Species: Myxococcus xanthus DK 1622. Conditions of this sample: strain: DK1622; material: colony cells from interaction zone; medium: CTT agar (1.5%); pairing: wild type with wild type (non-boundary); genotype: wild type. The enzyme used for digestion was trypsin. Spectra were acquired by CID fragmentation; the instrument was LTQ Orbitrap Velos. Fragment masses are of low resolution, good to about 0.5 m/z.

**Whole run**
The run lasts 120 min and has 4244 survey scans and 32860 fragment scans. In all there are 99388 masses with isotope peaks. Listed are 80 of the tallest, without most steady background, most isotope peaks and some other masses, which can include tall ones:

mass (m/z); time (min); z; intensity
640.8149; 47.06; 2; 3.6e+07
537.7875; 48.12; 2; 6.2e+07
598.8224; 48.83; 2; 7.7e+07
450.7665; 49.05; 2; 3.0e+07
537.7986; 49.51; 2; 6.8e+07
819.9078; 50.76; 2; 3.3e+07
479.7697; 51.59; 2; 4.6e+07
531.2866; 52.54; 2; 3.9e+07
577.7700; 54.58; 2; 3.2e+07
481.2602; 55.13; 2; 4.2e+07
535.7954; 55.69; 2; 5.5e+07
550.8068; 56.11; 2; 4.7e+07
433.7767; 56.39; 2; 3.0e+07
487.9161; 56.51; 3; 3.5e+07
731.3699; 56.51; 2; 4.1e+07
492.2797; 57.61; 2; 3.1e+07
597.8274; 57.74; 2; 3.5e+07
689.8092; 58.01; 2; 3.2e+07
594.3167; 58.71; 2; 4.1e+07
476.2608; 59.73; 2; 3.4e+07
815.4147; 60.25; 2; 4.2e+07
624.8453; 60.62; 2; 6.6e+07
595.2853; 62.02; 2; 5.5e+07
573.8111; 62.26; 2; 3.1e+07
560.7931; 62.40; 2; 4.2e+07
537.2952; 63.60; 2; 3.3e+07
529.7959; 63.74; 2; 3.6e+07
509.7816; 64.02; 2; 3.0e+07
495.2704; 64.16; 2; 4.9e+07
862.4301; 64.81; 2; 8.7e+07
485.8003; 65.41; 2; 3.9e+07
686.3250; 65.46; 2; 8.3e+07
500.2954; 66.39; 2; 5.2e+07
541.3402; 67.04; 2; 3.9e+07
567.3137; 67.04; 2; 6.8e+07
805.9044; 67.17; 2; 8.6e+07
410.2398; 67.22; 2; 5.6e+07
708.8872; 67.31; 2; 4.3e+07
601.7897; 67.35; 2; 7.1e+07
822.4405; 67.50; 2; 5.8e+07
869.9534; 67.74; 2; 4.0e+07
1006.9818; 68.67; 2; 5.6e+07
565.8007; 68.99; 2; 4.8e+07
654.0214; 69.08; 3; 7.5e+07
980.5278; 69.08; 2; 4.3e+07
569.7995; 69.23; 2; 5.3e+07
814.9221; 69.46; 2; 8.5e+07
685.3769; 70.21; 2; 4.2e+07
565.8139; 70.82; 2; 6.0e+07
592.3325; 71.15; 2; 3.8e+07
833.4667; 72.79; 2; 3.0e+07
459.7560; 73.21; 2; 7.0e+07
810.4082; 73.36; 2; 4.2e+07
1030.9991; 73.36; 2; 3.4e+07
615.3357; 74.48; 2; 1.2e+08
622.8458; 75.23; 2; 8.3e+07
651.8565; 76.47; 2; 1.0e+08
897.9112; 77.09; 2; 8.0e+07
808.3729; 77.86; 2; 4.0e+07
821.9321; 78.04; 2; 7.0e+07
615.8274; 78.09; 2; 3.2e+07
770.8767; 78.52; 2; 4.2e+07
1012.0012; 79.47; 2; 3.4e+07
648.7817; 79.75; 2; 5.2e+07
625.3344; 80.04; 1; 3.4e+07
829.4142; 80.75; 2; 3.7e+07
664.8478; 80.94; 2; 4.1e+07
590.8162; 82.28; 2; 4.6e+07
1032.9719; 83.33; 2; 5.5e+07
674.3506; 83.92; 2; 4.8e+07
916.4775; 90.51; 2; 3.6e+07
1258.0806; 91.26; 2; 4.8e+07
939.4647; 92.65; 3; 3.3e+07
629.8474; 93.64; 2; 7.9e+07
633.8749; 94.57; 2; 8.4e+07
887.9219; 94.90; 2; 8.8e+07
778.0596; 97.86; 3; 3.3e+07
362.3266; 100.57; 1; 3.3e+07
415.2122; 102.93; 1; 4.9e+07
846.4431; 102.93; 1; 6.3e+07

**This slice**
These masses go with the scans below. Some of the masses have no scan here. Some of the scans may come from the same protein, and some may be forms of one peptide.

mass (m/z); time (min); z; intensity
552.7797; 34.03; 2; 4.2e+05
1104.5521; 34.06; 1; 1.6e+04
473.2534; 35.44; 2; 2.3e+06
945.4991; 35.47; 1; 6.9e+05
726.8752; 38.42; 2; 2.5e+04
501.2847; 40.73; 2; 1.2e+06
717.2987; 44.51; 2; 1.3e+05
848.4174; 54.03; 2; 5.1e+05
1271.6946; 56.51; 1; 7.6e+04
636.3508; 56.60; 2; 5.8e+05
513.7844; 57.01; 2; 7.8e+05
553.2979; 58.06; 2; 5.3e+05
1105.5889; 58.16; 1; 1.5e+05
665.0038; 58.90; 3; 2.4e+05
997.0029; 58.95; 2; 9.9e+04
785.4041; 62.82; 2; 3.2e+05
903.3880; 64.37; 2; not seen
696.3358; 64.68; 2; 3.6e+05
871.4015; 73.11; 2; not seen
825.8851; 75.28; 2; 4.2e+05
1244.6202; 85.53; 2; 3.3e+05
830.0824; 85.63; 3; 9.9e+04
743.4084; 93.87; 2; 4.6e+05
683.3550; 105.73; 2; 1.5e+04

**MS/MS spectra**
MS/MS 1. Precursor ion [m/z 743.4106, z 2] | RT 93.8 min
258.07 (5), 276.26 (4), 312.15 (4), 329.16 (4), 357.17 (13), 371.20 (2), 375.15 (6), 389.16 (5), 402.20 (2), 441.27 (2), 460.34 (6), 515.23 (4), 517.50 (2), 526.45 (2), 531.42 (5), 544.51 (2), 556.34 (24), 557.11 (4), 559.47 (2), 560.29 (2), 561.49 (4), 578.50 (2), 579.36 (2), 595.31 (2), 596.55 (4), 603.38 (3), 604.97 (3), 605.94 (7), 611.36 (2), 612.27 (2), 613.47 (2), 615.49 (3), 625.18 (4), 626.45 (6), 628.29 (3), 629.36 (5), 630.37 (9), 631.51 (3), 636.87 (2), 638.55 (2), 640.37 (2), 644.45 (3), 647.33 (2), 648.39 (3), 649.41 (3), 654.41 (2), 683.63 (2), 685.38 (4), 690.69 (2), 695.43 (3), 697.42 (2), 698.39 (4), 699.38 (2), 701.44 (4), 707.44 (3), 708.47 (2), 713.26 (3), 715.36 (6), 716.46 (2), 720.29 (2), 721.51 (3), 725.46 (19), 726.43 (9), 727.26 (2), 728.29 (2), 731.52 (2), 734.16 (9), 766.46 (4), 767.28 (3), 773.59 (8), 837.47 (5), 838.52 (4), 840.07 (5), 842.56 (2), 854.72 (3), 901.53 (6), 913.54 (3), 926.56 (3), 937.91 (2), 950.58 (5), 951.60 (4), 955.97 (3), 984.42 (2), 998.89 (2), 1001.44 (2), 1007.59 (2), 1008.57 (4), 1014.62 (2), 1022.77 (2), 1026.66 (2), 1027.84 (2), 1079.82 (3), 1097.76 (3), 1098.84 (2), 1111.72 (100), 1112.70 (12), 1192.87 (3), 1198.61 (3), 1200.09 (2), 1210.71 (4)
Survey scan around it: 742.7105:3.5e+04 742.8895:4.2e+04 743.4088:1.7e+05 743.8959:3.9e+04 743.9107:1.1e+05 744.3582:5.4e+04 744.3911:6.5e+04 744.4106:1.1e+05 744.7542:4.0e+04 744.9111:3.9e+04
What it could be:
#1 GMSVPLQELAALTR	99%
Protein: TerB family tellurite resistance protein (HNV28_13960, A0A7Y4IIF9)
Fragment annotation:
1111.72	y10
556.34	y10^2
357.17	b4-18
1112.70	y10+i
734.16	precursor-18^2
773.59	y7
375.15	b4
901.53	y8
626.45	y6-18
460.34	y4
531.42	y5
258.07	b3-18
1008.57	b10-18
644.45	y6
1097.76	b11
695.43	b7-18
1098.84	b11+i
1014.62	y9
842.56	b8

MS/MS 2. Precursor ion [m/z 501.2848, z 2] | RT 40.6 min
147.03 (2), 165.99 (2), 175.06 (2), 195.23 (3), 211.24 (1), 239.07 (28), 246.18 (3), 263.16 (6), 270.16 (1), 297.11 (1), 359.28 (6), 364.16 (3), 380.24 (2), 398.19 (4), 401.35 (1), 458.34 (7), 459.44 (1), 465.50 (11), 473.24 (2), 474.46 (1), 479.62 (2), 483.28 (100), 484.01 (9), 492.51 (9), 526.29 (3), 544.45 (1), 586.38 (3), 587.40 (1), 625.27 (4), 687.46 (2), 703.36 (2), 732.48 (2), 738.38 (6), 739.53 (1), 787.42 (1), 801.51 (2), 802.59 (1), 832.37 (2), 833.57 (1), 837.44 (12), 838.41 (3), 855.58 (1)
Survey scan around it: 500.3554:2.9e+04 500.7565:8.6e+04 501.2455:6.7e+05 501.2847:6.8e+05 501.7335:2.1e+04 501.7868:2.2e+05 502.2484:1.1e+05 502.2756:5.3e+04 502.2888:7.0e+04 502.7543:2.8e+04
What it could be:
#1 EANTQVLVK	99%
Protein: Type IV pilus secretin PilQ (pilQ, Q1D0B4)
Fragment annotation:
837.44	b8-18
492.51	precursor-18^2
458.34	y4
359.28	y3
738.38	b7-18
625.27	b6-18
398.19	b4-18
246.18	y2
586.38	y5
526.29	b5-18
801.51	y7
687.46	y6
587.40	y5+i
802.59	y7+i
459.44	y4+i
739.53	b7-18+i

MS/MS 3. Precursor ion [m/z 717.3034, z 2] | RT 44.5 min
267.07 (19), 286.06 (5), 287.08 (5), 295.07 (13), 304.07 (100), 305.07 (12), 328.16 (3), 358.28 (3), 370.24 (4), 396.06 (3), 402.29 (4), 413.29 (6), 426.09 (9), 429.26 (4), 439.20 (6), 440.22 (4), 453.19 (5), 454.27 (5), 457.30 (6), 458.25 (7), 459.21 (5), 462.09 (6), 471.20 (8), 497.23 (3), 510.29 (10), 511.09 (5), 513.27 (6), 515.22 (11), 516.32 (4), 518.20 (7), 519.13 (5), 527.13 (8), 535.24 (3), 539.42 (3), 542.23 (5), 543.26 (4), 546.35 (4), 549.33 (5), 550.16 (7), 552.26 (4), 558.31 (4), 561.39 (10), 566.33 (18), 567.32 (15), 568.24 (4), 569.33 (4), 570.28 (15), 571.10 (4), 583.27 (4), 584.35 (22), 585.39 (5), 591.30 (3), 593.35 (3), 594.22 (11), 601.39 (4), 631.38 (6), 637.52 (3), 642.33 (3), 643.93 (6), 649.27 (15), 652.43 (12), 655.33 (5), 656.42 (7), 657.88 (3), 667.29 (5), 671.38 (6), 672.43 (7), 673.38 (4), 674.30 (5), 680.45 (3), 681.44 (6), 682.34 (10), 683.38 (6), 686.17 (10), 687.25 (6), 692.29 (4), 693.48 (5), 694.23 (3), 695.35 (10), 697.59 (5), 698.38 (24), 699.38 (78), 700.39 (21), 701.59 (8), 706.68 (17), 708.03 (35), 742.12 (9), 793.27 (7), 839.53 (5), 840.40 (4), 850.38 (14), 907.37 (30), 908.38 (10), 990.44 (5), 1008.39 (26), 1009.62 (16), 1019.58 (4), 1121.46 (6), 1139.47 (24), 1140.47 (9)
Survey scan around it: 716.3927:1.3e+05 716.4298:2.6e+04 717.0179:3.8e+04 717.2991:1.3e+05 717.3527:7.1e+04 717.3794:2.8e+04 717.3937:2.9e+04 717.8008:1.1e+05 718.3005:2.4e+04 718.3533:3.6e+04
What it could be:
#1 MYMTGGTTEDAEK	99%
Protein: Tetratricopeptide repeat protein (MXAN_4208, Q1D4P0)
Fragment annotation:
708.03	precursor-18^2
907.37	y9
1008.39	y10
1139.47	y11
584.35	b5
267.07	a2
566.33	b5-18
570.28	y11^2
850.38	y8
295.07	b2
908.38	y9+i
561.39	y11-18^2
426.09	b3
1140.47	y11+i
527.13	b4
793.27	y7
1121.46	y11-18
674.30	y6-18
585.39	b5+i
990.44	y10-18
692.29	y6
591.30	y5

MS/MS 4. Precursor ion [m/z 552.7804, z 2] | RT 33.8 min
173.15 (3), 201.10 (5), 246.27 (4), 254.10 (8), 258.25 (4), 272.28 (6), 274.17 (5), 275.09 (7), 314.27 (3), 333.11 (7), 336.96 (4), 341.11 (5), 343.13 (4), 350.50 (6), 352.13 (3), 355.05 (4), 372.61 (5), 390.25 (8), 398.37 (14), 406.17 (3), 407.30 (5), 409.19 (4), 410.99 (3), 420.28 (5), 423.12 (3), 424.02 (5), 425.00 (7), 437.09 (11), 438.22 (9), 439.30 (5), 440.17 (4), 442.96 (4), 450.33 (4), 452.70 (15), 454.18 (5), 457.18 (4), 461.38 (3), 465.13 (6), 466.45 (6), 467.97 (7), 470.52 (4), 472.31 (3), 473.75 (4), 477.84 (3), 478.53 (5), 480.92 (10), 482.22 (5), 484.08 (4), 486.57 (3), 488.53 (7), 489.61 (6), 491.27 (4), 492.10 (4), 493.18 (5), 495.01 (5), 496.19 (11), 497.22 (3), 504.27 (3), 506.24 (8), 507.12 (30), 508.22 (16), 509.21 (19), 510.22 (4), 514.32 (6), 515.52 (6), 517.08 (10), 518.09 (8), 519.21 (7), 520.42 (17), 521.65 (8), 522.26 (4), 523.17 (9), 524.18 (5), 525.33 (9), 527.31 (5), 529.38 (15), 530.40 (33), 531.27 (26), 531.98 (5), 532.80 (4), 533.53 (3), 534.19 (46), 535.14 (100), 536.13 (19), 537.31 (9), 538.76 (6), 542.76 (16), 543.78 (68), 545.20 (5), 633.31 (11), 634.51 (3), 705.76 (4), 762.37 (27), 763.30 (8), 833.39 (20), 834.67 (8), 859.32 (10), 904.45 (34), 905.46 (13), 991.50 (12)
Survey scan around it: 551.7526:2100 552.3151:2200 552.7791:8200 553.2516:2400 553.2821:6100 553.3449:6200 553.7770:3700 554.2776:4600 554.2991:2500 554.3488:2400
What it could be:
#1 LSAAENEGSVK	99%
Protein: Type IV pilus secretin PilQ (pilQ, Q1D0B4)
Fragment annotation:
543.78	precursor-18^2
904.45	y9
762.37	y7
833.39	y8
452.70	y9^2
905.46	y9+i
991.50	y10
633.31	y6
496.19	y10^2
859.32	b9
763.30	y7+i
390.25	y4
254.10	b3-18
201.10	b2
454.18	b5-18
246.27	y2
343.13	b4
472.31	b5
634.51	y6+i
173.15	a2

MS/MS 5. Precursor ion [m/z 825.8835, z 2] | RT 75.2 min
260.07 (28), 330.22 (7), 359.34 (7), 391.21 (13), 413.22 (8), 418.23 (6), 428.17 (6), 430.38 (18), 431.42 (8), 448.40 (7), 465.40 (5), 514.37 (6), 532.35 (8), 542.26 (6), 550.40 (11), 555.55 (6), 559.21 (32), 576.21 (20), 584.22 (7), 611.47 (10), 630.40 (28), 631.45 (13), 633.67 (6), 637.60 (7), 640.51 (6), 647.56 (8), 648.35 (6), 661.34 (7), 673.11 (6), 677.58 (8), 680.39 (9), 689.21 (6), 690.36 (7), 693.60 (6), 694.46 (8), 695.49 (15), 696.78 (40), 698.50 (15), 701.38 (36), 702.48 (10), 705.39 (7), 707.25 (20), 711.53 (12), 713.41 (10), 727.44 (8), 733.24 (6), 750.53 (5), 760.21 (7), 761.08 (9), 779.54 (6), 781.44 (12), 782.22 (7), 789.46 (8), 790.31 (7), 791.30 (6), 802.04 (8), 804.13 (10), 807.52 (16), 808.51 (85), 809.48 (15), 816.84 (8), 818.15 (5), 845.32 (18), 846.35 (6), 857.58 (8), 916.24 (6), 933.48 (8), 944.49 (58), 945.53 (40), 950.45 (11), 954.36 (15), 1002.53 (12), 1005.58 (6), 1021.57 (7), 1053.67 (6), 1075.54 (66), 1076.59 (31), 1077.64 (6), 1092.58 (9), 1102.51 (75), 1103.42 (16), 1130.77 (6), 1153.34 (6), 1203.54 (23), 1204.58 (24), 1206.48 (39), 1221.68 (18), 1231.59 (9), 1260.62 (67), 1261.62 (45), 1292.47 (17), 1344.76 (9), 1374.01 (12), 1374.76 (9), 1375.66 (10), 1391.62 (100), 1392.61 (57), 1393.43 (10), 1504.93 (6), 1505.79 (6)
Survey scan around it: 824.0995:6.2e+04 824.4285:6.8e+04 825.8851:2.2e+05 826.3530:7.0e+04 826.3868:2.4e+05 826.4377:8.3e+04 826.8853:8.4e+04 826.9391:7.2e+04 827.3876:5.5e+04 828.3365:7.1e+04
What it could be:
#1 MQMGQMNEAAEAVLK	99%
Protein: Tetratricopeptide repeat protein (MXAN_4208, Q1D4P0)
Fragment annotation:
1391.62	y13
1260.62	y12
1075.54	y10
944.49	y9
1392.61	y13+i
1261.62	y12+i
696.78	y13^2
945.53	y9+i
701.38	y7
559.21	b5-17 or y5
1076.59	y10+i
260.07	b2
630.40	y6
1203.54	y11
707.25	b6
576.21	b5
430.38	y4
1292.47	b12
631.45	y6+i
391.21	b3
950.45	b8
702.48	y7+i
816.84	precursor-18^2
413.22	y4-17
359.34	y3
690.36	b6-17
689.21	b6-18
542.26	y5-17

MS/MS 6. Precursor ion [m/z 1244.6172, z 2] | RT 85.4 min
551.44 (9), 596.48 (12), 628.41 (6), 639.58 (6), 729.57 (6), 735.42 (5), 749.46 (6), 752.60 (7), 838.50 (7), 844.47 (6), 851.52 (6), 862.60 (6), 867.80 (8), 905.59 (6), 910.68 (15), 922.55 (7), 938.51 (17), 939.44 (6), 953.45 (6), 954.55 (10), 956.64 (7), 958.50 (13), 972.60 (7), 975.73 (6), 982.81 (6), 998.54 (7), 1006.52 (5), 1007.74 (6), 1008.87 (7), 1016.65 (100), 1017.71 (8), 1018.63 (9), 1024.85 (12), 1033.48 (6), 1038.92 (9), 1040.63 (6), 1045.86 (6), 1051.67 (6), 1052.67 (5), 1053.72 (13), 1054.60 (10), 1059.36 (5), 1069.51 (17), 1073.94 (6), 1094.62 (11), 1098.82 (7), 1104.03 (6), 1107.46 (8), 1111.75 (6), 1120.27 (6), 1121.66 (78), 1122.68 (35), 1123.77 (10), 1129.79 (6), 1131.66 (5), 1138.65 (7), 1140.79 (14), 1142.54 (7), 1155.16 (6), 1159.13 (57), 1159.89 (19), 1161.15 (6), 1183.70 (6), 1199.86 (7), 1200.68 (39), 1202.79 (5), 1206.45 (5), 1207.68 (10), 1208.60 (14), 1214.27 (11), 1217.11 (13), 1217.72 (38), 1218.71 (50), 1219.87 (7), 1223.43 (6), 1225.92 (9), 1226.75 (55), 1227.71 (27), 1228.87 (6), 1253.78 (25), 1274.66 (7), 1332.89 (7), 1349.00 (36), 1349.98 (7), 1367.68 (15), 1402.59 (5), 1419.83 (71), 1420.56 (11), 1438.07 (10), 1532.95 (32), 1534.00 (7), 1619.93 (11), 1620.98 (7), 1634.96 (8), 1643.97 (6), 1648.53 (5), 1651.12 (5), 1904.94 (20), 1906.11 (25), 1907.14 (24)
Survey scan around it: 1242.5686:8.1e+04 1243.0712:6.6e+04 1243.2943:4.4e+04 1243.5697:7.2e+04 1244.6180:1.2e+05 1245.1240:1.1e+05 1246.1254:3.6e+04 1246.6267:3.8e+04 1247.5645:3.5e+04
What it could be:
#1 SLSYYDQVIAINPNSANTYLNK	90%
Protein: Tetratricopeptide repeat protein (MXAN_4208, Q1D4P0)
Fragment annotation:
1121.66	y10
1419.83	y13
1218.71	y11-17
1349.00	y12
1122.68	y10+i
1532.95	y14
1253.78	b11
1069.51	b9
938.51	b8-18
910.68	y8
1367.68	b12
1140.79	b10
596.48	b5-18
1024.85	y9
956.64	b8
1534.00	y14+i
1349.98	y12+i
1219.87	y11-17+i
752.60	y6
1007.74	y9-17
1051.67	b9-18
729.57	b6
735.42	y6-17

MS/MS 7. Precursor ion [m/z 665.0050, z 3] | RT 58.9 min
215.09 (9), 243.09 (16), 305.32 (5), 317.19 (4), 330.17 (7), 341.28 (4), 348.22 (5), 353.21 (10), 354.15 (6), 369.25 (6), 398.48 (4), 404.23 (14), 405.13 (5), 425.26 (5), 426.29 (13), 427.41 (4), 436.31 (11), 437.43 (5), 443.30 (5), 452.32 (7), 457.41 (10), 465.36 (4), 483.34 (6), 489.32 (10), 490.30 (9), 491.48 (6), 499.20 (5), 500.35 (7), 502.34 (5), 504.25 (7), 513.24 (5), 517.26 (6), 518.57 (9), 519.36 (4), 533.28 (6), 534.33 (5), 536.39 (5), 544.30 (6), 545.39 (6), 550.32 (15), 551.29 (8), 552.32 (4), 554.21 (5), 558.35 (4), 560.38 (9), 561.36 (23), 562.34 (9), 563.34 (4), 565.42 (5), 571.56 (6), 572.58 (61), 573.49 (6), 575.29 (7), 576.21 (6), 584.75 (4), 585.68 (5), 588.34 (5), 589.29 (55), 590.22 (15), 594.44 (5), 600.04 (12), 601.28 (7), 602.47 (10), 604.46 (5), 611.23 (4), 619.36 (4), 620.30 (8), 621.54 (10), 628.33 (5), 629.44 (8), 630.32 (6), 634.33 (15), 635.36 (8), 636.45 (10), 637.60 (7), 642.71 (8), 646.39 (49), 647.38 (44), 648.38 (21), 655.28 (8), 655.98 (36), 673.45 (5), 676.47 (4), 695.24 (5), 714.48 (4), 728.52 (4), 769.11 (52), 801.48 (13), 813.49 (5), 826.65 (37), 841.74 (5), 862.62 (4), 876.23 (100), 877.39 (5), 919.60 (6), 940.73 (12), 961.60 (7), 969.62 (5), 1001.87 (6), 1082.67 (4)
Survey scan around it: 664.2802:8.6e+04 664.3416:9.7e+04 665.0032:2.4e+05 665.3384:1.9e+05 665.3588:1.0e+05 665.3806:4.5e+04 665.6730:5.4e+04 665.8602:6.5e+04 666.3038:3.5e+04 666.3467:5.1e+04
What it could be:
#1 IEVDPQLTTAQAHEVADR	99%
Protein: Cation efflux family protein (MXAN_3043, Q1D7X1)
Fragment annotation:
876.23	y16^2
589.29	y5
769.11	y14^2
826.65	y15^2
243.09	b2
590.22	y5+i
634.33	b12^2
600.04	y11^2
940.73	y17^2
457.41	b4
215.09	a2
554.21	b5

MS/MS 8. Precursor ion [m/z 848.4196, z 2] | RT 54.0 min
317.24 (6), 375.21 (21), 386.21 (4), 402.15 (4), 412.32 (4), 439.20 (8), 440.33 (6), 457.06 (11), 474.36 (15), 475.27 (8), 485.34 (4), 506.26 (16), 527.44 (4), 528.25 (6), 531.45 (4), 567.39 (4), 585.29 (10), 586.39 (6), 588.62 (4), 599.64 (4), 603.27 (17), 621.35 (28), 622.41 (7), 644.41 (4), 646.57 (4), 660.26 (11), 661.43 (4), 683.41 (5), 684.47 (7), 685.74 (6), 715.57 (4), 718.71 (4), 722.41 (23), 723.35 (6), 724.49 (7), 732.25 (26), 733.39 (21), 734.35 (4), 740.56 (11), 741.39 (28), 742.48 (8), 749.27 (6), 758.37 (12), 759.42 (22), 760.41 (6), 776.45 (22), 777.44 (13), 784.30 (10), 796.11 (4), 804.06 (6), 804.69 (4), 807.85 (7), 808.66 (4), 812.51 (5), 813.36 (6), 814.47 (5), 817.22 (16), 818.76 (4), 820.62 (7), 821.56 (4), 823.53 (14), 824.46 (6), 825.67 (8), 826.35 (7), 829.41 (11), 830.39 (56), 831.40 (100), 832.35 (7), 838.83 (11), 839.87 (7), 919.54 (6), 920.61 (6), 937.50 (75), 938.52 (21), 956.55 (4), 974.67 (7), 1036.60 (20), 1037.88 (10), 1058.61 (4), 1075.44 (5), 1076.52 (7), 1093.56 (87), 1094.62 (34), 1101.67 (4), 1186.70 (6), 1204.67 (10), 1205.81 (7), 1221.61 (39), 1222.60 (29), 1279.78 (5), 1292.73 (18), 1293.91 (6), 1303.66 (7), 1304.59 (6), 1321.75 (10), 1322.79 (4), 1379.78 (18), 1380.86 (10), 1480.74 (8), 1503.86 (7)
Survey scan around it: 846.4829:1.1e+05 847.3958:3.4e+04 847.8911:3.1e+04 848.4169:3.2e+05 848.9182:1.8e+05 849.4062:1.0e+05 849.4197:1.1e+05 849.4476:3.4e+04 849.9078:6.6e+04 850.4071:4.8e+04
What it could be:
#1 SQTSAQGVNTTFVEAR	99%
Protein: Type IV pilus secretin PilQ (pilQ, Q1D0B4)
Fragment annotation:
1093.56	y10
937.50	y8
1221.61	y11
1094.62	y10+i
1222.60	b12
621.35	y5
741.39	b8-18
722.41	y6
759.42	b8
375.21	y3
938.52	y8+i
1036.60	y9
1292.73	y12
1379.78	y13
603.27	b6
474.36	y4
823.53	y7
660.26	b7
1204.67	y11-17 or b12-18
585.29	b6-18
1380.86	y13+i
1321.75	b13
475.27	b5
742.48	b8-18+i
1480.74	y14
622.41	y5+i
1076.52	y10-17
1303.66	b13-18
723.35	y6+i
760.41	b8+i
1293.91	y12+i
824.46	y7+i
919.54	y8-18
317.24	b3
1075.44	b11
386.21	b4-18
1322.79	b13+i
661.43	b7+i
956.55	b10-18

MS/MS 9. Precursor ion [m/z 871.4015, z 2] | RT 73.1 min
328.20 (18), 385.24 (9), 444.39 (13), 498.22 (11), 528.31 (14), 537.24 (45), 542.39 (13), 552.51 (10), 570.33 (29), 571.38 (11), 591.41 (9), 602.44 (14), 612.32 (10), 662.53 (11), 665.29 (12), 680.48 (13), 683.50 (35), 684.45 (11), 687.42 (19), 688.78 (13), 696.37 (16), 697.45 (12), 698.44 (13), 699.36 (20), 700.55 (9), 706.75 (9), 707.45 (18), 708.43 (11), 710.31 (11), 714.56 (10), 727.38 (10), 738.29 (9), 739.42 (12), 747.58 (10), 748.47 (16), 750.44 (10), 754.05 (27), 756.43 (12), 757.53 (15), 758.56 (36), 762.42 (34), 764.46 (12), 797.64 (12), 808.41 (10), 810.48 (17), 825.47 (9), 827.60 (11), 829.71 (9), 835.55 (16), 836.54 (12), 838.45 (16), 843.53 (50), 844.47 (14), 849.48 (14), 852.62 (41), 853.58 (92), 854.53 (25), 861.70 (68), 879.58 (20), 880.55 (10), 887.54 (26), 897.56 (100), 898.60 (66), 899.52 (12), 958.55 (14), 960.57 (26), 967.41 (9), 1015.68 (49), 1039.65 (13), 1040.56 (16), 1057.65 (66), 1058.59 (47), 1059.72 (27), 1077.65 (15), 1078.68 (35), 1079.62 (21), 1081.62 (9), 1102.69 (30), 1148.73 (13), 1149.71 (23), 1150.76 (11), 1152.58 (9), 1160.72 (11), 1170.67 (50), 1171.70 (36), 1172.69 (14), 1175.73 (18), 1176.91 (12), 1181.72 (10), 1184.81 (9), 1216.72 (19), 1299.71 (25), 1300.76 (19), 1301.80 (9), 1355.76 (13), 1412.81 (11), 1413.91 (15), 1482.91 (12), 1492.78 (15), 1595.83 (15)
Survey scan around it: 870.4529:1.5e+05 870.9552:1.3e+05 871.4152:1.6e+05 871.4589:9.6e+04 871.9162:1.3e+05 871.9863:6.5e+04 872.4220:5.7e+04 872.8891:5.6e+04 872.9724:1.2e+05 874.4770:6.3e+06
What it could be:
#1 AFFC(cam)NSGAEANEALLK	90%
Protein: Acetylornithine aminotransferase (argD, Q1D800)
Fragment annotation:
1015.68	y10
758.56	y7
762.42	y14^2
1102.69	y11
887.54	y8
699.36	a6
1216.72	y12
687.42	y6
838.45	b8-17
1595.83	b15
958.55	y9
444.39	y4
756.43	a7
1482.91	b14
710.31	b6-17
498.22	a4
612.32	a5
727.38	b6
967.41	b9-17
1152.58	b11-17

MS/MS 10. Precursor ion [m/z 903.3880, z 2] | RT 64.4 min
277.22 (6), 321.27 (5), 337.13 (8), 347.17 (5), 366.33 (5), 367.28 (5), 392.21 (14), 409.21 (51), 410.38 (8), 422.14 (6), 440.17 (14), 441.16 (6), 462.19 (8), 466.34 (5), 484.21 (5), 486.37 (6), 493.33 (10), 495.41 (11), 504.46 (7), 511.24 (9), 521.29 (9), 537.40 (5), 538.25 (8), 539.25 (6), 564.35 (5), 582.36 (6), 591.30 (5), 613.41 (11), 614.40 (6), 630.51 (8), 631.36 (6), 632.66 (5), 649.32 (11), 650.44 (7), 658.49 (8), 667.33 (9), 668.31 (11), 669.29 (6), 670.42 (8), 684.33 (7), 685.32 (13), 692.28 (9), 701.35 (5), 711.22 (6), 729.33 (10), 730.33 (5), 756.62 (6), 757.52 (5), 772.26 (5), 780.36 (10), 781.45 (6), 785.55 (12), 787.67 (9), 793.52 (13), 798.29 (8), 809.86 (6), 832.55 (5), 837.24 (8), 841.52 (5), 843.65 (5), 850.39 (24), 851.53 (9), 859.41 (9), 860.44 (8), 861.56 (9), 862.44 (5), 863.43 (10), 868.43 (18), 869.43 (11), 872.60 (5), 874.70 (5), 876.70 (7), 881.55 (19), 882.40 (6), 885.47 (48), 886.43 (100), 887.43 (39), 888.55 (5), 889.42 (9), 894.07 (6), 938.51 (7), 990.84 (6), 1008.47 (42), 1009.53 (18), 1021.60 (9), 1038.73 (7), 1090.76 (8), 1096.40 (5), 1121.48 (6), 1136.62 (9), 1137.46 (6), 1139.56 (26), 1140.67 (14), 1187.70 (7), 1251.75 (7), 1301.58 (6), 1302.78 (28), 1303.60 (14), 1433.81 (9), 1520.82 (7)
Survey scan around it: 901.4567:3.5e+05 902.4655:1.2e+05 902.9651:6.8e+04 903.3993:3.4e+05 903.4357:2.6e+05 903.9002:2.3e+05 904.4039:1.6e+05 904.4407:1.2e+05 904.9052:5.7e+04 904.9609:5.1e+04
Against scan 3, this peptide measures about 372.17 Da heavier. Recurring here: scan 3's y5, y6, y7, y8, y10 and y11. Moved by the same mass: that scan's b2 to 667.33 (b6 here), b3 to 798.29 (b7 here).
What it could be:
#1 TLASMYMTGGTTEDAEK	90%
Protein: Tetratricopeptide repeat protein (MXAN_4208, Q1D4P0)
Fragment annotation:
1008.47	y10
1139.56	y11
850.39	y8
881.55	b8-18
1009.53	y10+i
1140.67	y11+i
793.52	y7
649.32	b6-18
780.36	b7-18
667.33	b6
692.28	y6
889.42	y9-18
851.53	y8+i
798.29	b7
462.19	y4
938.51	b9-18
1520.82	y14
882.40	b8-18+i
1121.48	y11-18
781.45	b7-18+i
486.37	b5-18
591.30	y5
347.17	y3

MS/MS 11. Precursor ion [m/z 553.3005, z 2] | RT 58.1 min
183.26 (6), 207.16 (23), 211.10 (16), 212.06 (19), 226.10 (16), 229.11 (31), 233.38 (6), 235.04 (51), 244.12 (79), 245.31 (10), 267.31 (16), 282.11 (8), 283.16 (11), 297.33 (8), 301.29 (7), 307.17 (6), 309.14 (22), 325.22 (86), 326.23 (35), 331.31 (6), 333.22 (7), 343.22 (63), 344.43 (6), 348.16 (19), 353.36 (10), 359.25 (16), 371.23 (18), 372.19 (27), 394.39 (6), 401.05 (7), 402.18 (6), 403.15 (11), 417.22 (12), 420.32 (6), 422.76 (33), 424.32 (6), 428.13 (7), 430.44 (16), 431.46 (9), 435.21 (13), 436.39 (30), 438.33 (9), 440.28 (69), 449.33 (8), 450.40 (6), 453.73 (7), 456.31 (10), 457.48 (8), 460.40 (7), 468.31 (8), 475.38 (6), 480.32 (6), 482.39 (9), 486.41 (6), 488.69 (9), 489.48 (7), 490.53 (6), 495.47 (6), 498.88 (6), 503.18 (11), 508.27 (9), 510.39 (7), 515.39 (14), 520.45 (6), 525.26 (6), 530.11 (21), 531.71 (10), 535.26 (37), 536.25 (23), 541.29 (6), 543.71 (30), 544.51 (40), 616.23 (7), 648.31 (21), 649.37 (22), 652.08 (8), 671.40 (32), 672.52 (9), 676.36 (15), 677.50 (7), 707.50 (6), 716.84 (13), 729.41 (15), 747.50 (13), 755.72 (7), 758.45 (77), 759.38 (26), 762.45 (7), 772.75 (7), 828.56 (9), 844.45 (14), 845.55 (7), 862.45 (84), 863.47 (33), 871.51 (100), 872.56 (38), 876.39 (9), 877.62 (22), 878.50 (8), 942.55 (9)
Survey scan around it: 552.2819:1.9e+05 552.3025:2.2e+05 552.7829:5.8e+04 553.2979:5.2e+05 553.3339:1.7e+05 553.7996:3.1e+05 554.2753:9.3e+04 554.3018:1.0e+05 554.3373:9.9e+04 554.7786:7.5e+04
What it could be:
#1 YALSLQADPK	99%
Protein: Tetratricopeptide repeat protein (MXAN_4208, Q1D4P0)
Fragment annotation:
871.51	y8
862.45	b8
244.12	y2
758.45	y7
235.04	b2
544.51	precursor-18^2
872.56	y8+i
863.47	b8+i
671.40	y6
436.39	y8^2
759.38	y7+i
207.16	a2
348.16	b3
226.10	y2-18
359.25	y3
729.41	b7-18
676.36	b6
844.45	b8-18
747.50	b7
435.21	b4
417.22	b4-18
942.55	y9
672.52	y6+i
677.50	b6+i
541.29	y5-17

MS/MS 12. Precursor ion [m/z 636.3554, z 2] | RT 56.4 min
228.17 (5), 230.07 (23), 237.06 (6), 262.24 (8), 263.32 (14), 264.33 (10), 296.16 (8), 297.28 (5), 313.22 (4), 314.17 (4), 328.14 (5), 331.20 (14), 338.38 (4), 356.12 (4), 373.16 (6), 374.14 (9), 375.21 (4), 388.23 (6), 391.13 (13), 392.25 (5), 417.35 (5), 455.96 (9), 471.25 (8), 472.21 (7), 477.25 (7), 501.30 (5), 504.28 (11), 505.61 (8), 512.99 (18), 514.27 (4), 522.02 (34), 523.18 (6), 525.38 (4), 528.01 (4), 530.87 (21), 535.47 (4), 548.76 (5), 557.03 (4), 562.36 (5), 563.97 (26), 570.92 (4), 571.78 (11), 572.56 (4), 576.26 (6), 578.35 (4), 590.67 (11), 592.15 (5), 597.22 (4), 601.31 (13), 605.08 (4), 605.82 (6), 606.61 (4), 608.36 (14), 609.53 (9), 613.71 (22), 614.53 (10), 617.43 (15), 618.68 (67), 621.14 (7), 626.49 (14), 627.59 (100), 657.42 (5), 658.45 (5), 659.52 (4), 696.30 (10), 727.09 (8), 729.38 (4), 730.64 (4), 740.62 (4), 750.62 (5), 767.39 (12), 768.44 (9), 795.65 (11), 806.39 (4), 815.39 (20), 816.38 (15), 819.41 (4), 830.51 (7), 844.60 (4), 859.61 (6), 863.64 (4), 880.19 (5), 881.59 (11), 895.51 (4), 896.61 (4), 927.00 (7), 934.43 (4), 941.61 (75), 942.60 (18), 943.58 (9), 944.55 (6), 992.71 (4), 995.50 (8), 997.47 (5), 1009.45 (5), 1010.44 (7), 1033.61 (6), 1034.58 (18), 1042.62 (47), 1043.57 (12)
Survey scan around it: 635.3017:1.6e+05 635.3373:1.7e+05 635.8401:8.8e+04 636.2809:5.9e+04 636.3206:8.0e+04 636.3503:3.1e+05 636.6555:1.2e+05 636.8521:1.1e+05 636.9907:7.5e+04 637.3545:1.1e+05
What it could be:
#1 TQTPQVLIESR	99%
Protein: Type IV pilus secretin PilQ (pilQ, Q1D0B4)
Fragment annotation:
627.59	precursor-18^2
941.61	y8
1042.62	y9
522.02	y9^2
230.07	b2
512.99	y9-18^2
942.60	y8+i
617.43	y5
331.20	b3
391.13	y3
1043.57	y9+i
504.28	y4
881.59	b8
374.14	y3-17
262.24	y2
373.16	y3-18
844.60	y7
313.22	b3-18

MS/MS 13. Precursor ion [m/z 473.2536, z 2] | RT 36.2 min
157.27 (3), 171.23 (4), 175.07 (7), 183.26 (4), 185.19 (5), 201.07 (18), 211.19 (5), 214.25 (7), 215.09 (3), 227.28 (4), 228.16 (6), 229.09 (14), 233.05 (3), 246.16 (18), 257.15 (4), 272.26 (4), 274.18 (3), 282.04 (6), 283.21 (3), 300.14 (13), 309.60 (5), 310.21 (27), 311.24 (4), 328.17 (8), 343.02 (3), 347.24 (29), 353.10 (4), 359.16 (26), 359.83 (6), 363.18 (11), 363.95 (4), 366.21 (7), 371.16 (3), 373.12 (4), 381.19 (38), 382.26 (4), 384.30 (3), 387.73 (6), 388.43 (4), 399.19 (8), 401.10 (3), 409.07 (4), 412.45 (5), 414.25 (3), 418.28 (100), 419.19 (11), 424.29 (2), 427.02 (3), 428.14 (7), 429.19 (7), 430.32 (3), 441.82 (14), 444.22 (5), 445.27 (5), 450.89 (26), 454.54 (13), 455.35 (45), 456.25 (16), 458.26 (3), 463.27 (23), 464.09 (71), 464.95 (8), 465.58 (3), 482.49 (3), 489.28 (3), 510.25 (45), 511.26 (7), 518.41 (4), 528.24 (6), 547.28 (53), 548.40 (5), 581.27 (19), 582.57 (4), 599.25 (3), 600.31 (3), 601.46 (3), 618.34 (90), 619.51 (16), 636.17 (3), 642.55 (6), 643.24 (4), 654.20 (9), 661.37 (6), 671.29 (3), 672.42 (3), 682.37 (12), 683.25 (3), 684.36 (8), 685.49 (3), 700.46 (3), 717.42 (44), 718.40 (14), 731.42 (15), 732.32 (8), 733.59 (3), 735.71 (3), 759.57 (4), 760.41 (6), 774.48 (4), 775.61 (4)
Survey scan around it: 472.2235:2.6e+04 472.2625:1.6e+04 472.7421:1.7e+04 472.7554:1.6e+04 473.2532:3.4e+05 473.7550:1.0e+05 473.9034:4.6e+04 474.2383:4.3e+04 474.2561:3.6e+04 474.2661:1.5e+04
What it could be:
#1 EVVAEATAR	99%
Protein: Tetratricopeptide repeat protein (MXAN_4208, Q1D4P0)
Fragment annotation:
418.28	y4
618.34	y6
464.09	precursor-18^2
547.28	y5
510.25	b5-18
717.42	y7
381.19	b4-18
347.24	y3
310.21	b3-18
359.16	y7^2
581.27	b6-18
246.16	y2
201.07	a2
619.51	y6+i
229.09	b2
718.40	y7+i
300.14	a3
682.37	b7-18
419.19	y4+i
328.17	b3
399.19	b4
511.26	b5-18+i
175.07	y1
228.16	y2-18
528.24	b5
548.40	y5+i
211.19	b2-18
382.26	b4-18+i
600.31	y6-18
599.25	b6
683.25	b7-18+i

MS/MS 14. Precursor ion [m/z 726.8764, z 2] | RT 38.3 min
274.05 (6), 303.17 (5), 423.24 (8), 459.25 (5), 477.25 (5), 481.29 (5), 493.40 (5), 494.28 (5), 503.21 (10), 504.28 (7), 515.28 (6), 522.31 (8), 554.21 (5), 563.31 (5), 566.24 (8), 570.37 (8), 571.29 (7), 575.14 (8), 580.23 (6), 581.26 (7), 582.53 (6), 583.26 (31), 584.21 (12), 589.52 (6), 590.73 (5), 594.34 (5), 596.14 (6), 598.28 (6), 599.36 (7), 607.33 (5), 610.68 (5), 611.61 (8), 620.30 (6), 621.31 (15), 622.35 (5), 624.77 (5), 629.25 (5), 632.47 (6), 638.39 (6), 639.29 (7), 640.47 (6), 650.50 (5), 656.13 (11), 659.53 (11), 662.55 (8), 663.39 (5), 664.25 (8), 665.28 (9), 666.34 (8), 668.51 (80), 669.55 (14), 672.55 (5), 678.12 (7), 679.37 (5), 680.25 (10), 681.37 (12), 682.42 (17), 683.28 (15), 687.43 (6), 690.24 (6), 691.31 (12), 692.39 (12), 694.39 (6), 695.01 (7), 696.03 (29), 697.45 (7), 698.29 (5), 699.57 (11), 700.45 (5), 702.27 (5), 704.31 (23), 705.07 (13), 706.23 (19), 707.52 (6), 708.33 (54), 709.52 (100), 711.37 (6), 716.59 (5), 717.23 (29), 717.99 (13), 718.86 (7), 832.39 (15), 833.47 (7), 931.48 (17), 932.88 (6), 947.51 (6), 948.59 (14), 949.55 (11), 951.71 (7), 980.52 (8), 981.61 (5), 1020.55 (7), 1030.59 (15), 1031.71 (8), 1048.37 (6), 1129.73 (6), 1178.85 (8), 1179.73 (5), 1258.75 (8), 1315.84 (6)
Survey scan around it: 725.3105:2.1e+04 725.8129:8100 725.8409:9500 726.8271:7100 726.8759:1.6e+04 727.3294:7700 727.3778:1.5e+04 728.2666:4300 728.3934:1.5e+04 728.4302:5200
What it could be:
#1 HGEVVVAEQQTAGK	90%
Protein: Bifunctional ligase/repressor BirA (birA, Q1D4U6)
Fragment annotation:
931.48	y9 or b9-18
621.31	b6
1030.59	y10
832.39	y8
692.39	b7
522.31	b5
1031.71	y10+i
1258.75	y12
423.24	b4
833.47	y8+i
1129.73	y11
632.47	y6
622.35	b6+i

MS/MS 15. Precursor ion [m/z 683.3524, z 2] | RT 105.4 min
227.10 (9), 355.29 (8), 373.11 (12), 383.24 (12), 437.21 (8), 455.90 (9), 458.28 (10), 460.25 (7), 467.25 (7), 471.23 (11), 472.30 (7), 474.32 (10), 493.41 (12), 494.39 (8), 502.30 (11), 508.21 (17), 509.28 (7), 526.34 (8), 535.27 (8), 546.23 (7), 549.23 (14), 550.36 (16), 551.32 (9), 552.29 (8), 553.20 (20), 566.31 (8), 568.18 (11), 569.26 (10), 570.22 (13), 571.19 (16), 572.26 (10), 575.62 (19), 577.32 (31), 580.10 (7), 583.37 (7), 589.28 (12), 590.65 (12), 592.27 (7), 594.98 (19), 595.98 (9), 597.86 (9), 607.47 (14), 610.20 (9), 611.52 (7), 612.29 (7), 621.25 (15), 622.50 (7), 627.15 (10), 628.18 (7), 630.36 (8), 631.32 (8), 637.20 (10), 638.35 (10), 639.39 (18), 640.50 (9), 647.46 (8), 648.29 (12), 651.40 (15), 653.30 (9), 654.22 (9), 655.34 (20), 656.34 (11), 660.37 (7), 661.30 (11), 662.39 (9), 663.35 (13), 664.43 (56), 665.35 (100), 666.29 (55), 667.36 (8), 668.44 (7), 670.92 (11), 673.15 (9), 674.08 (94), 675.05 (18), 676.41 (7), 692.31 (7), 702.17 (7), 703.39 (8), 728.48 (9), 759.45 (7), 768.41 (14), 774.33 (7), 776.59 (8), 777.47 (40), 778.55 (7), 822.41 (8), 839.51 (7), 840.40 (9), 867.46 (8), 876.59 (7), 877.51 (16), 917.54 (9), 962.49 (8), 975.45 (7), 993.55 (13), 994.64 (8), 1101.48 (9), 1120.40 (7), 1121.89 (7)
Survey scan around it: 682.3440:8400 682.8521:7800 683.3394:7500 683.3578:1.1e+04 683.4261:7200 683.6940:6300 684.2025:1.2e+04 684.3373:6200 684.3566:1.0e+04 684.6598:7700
What it could be:
#1 DGDTTVIGGIYVR	90%
Protein: Type IV pilus secretin PilQ (pilQ, Q1D0B4)
Fragment annotation:
674.08	precursor-18^2
664.43	y6
777.47	y7
550.36	y4
571.19	b6-18
607.47	y5
589.28	b6
437.21	y3
647.46	y6-17
876.59	y8
778.55	y7+i
702.17	b7

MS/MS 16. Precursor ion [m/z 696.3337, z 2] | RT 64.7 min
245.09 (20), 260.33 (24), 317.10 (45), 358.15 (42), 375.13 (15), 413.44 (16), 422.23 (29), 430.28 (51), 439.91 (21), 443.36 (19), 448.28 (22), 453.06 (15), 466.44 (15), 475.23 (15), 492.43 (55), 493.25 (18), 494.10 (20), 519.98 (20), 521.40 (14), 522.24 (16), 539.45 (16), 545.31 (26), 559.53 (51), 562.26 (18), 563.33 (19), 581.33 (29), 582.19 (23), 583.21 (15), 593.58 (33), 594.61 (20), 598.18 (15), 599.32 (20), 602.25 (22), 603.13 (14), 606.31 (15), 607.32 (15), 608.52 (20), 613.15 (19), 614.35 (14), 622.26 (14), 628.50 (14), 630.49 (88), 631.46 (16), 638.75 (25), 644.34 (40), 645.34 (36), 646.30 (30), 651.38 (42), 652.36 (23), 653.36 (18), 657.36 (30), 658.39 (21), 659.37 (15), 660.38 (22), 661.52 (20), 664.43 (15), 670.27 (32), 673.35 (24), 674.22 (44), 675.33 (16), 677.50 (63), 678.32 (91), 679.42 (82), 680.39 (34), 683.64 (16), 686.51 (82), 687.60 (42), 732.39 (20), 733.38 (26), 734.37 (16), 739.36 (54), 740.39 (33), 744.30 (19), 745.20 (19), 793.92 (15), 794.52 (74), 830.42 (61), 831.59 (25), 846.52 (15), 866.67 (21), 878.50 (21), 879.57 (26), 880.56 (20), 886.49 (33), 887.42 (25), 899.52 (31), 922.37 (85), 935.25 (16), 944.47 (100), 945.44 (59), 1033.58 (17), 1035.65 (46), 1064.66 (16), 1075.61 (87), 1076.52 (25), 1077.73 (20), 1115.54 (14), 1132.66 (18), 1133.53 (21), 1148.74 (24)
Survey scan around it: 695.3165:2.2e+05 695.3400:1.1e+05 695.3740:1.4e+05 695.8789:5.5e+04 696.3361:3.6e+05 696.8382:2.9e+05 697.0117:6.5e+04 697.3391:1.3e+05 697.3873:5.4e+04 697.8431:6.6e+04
Relative to scan 5, the neutral mass is about 259.10 Da lighter. The peaks in common include that scan's y4, y6, y9 and y10. Moved by the same mass: that scan's b5 to 317.10 (b3 here), b6 to 448.28 (b4 here).
What it could be:
#1 MGQMNEAAEAVLK	99%
Protein: Tetratricopeptide repeat protein (MXAN_4208, Q1D4P0)
Fragment annotation:
944.47	y9
630.49	y6
1075.61	y10
830.42	y8
945.44	y9+i
430.28	y4
317.10	b3
831.59	y8+i
1076.52	y10+i
448.28	b4
602.25	y11^2
744.30	b7-18
562.26	b5
631.46	y6+i

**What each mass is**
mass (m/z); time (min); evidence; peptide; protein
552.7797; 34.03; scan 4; LSAAENEGSVK; pilQ
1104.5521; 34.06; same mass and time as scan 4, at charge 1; LSAAENEGSVK; pilQ
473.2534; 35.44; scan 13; EVVAEATAR; Tetratricopeptide repeat protein (Q1D4P0)
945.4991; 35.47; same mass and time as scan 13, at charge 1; EVVAEATAR; Tetratricopeptide repeat protein (Q1D4P0)
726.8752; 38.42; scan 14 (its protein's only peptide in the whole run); HGEVVVAEQQTAGK; birA (rests on one peptide)
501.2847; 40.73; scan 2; EANTQVLVK; pilQ
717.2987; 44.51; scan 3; MYMTGGTTEDAEK; Tetratricopeptide repeat protein (Q1D4P0)
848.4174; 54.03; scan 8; SQTSAQGVNTTFVEAR; pilQ
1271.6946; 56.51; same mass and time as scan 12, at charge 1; TQTPQVLIESR; pilQ
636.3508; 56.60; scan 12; TQTPQVLIESR; pilQ
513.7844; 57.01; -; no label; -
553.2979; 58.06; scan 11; YALSLQADPK; Tetratricopeptide repeat protein (Q1D4P0)
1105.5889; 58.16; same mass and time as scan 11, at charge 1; YALSLQADPK; Tetratricopeptide repeat protein (Q1D4P0)
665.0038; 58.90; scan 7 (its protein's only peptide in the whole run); IEVDPQLTTAQAHEVADR; Cation efflux family protein (Q1D7X1) (rests on one peptide)
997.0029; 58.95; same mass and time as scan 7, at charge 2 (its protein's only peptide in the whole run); IEVDPQLTTAQAHEVADR; Cation efflux family protein (Q1D7X1) (rests on one peptide)
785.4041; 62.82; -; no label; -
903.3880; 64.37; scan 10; TLASMYMTGGTTEDAEK; Tetratricopeptide repeat protein (Q1D4P0)
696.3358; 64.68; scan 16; MGQMNEAAEAVLK; Tetratricopeptide repeat protein (Q1D4P0)
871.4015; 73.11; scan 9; AFFC(cam)NSGAEANEALLK; argD
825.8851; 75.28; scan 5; MQMGQMNEAAEAVLK; Tetratricopeptide repeat protein (Q1D4P0)
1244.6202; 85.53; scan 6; SLSYYDQVIAINPNSANTYLNK; Tetratricopeptide repeat protein (Q1D4P0)
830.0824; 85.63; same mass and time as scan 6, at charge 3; SLSYYDQVIAINPNSANTYLNK; Tetratricopeptide repeat protein (Q1D4P0)
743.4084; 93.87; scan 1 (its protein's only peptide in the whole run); GMSVPLQELAALTR; TerB family tellurite resistance protein (A0A7Y4IIF9) (rests on one peptide)
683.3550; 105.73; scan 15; DGDTTVIGGIYVR; pilQ

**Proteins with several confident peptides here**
- Scans 2, 4, 8, 12 and 15: 5 peptides of Type IV pilus secretin PilQ (pilQ, Q1D0B4). These scans cover residues 634-644, 734-744, 770-785 and 828-849 of its 901 residues.
- Scans 3, 5, 6, 10, 11, 13 and 16: 7 peptides of Tetratricopeptide repeat protein (MXAN_4208, Q1D4P0). These scans cover residues 53-62, 75-89, 106-122, 166-187 and 217-225 of its 261 residues.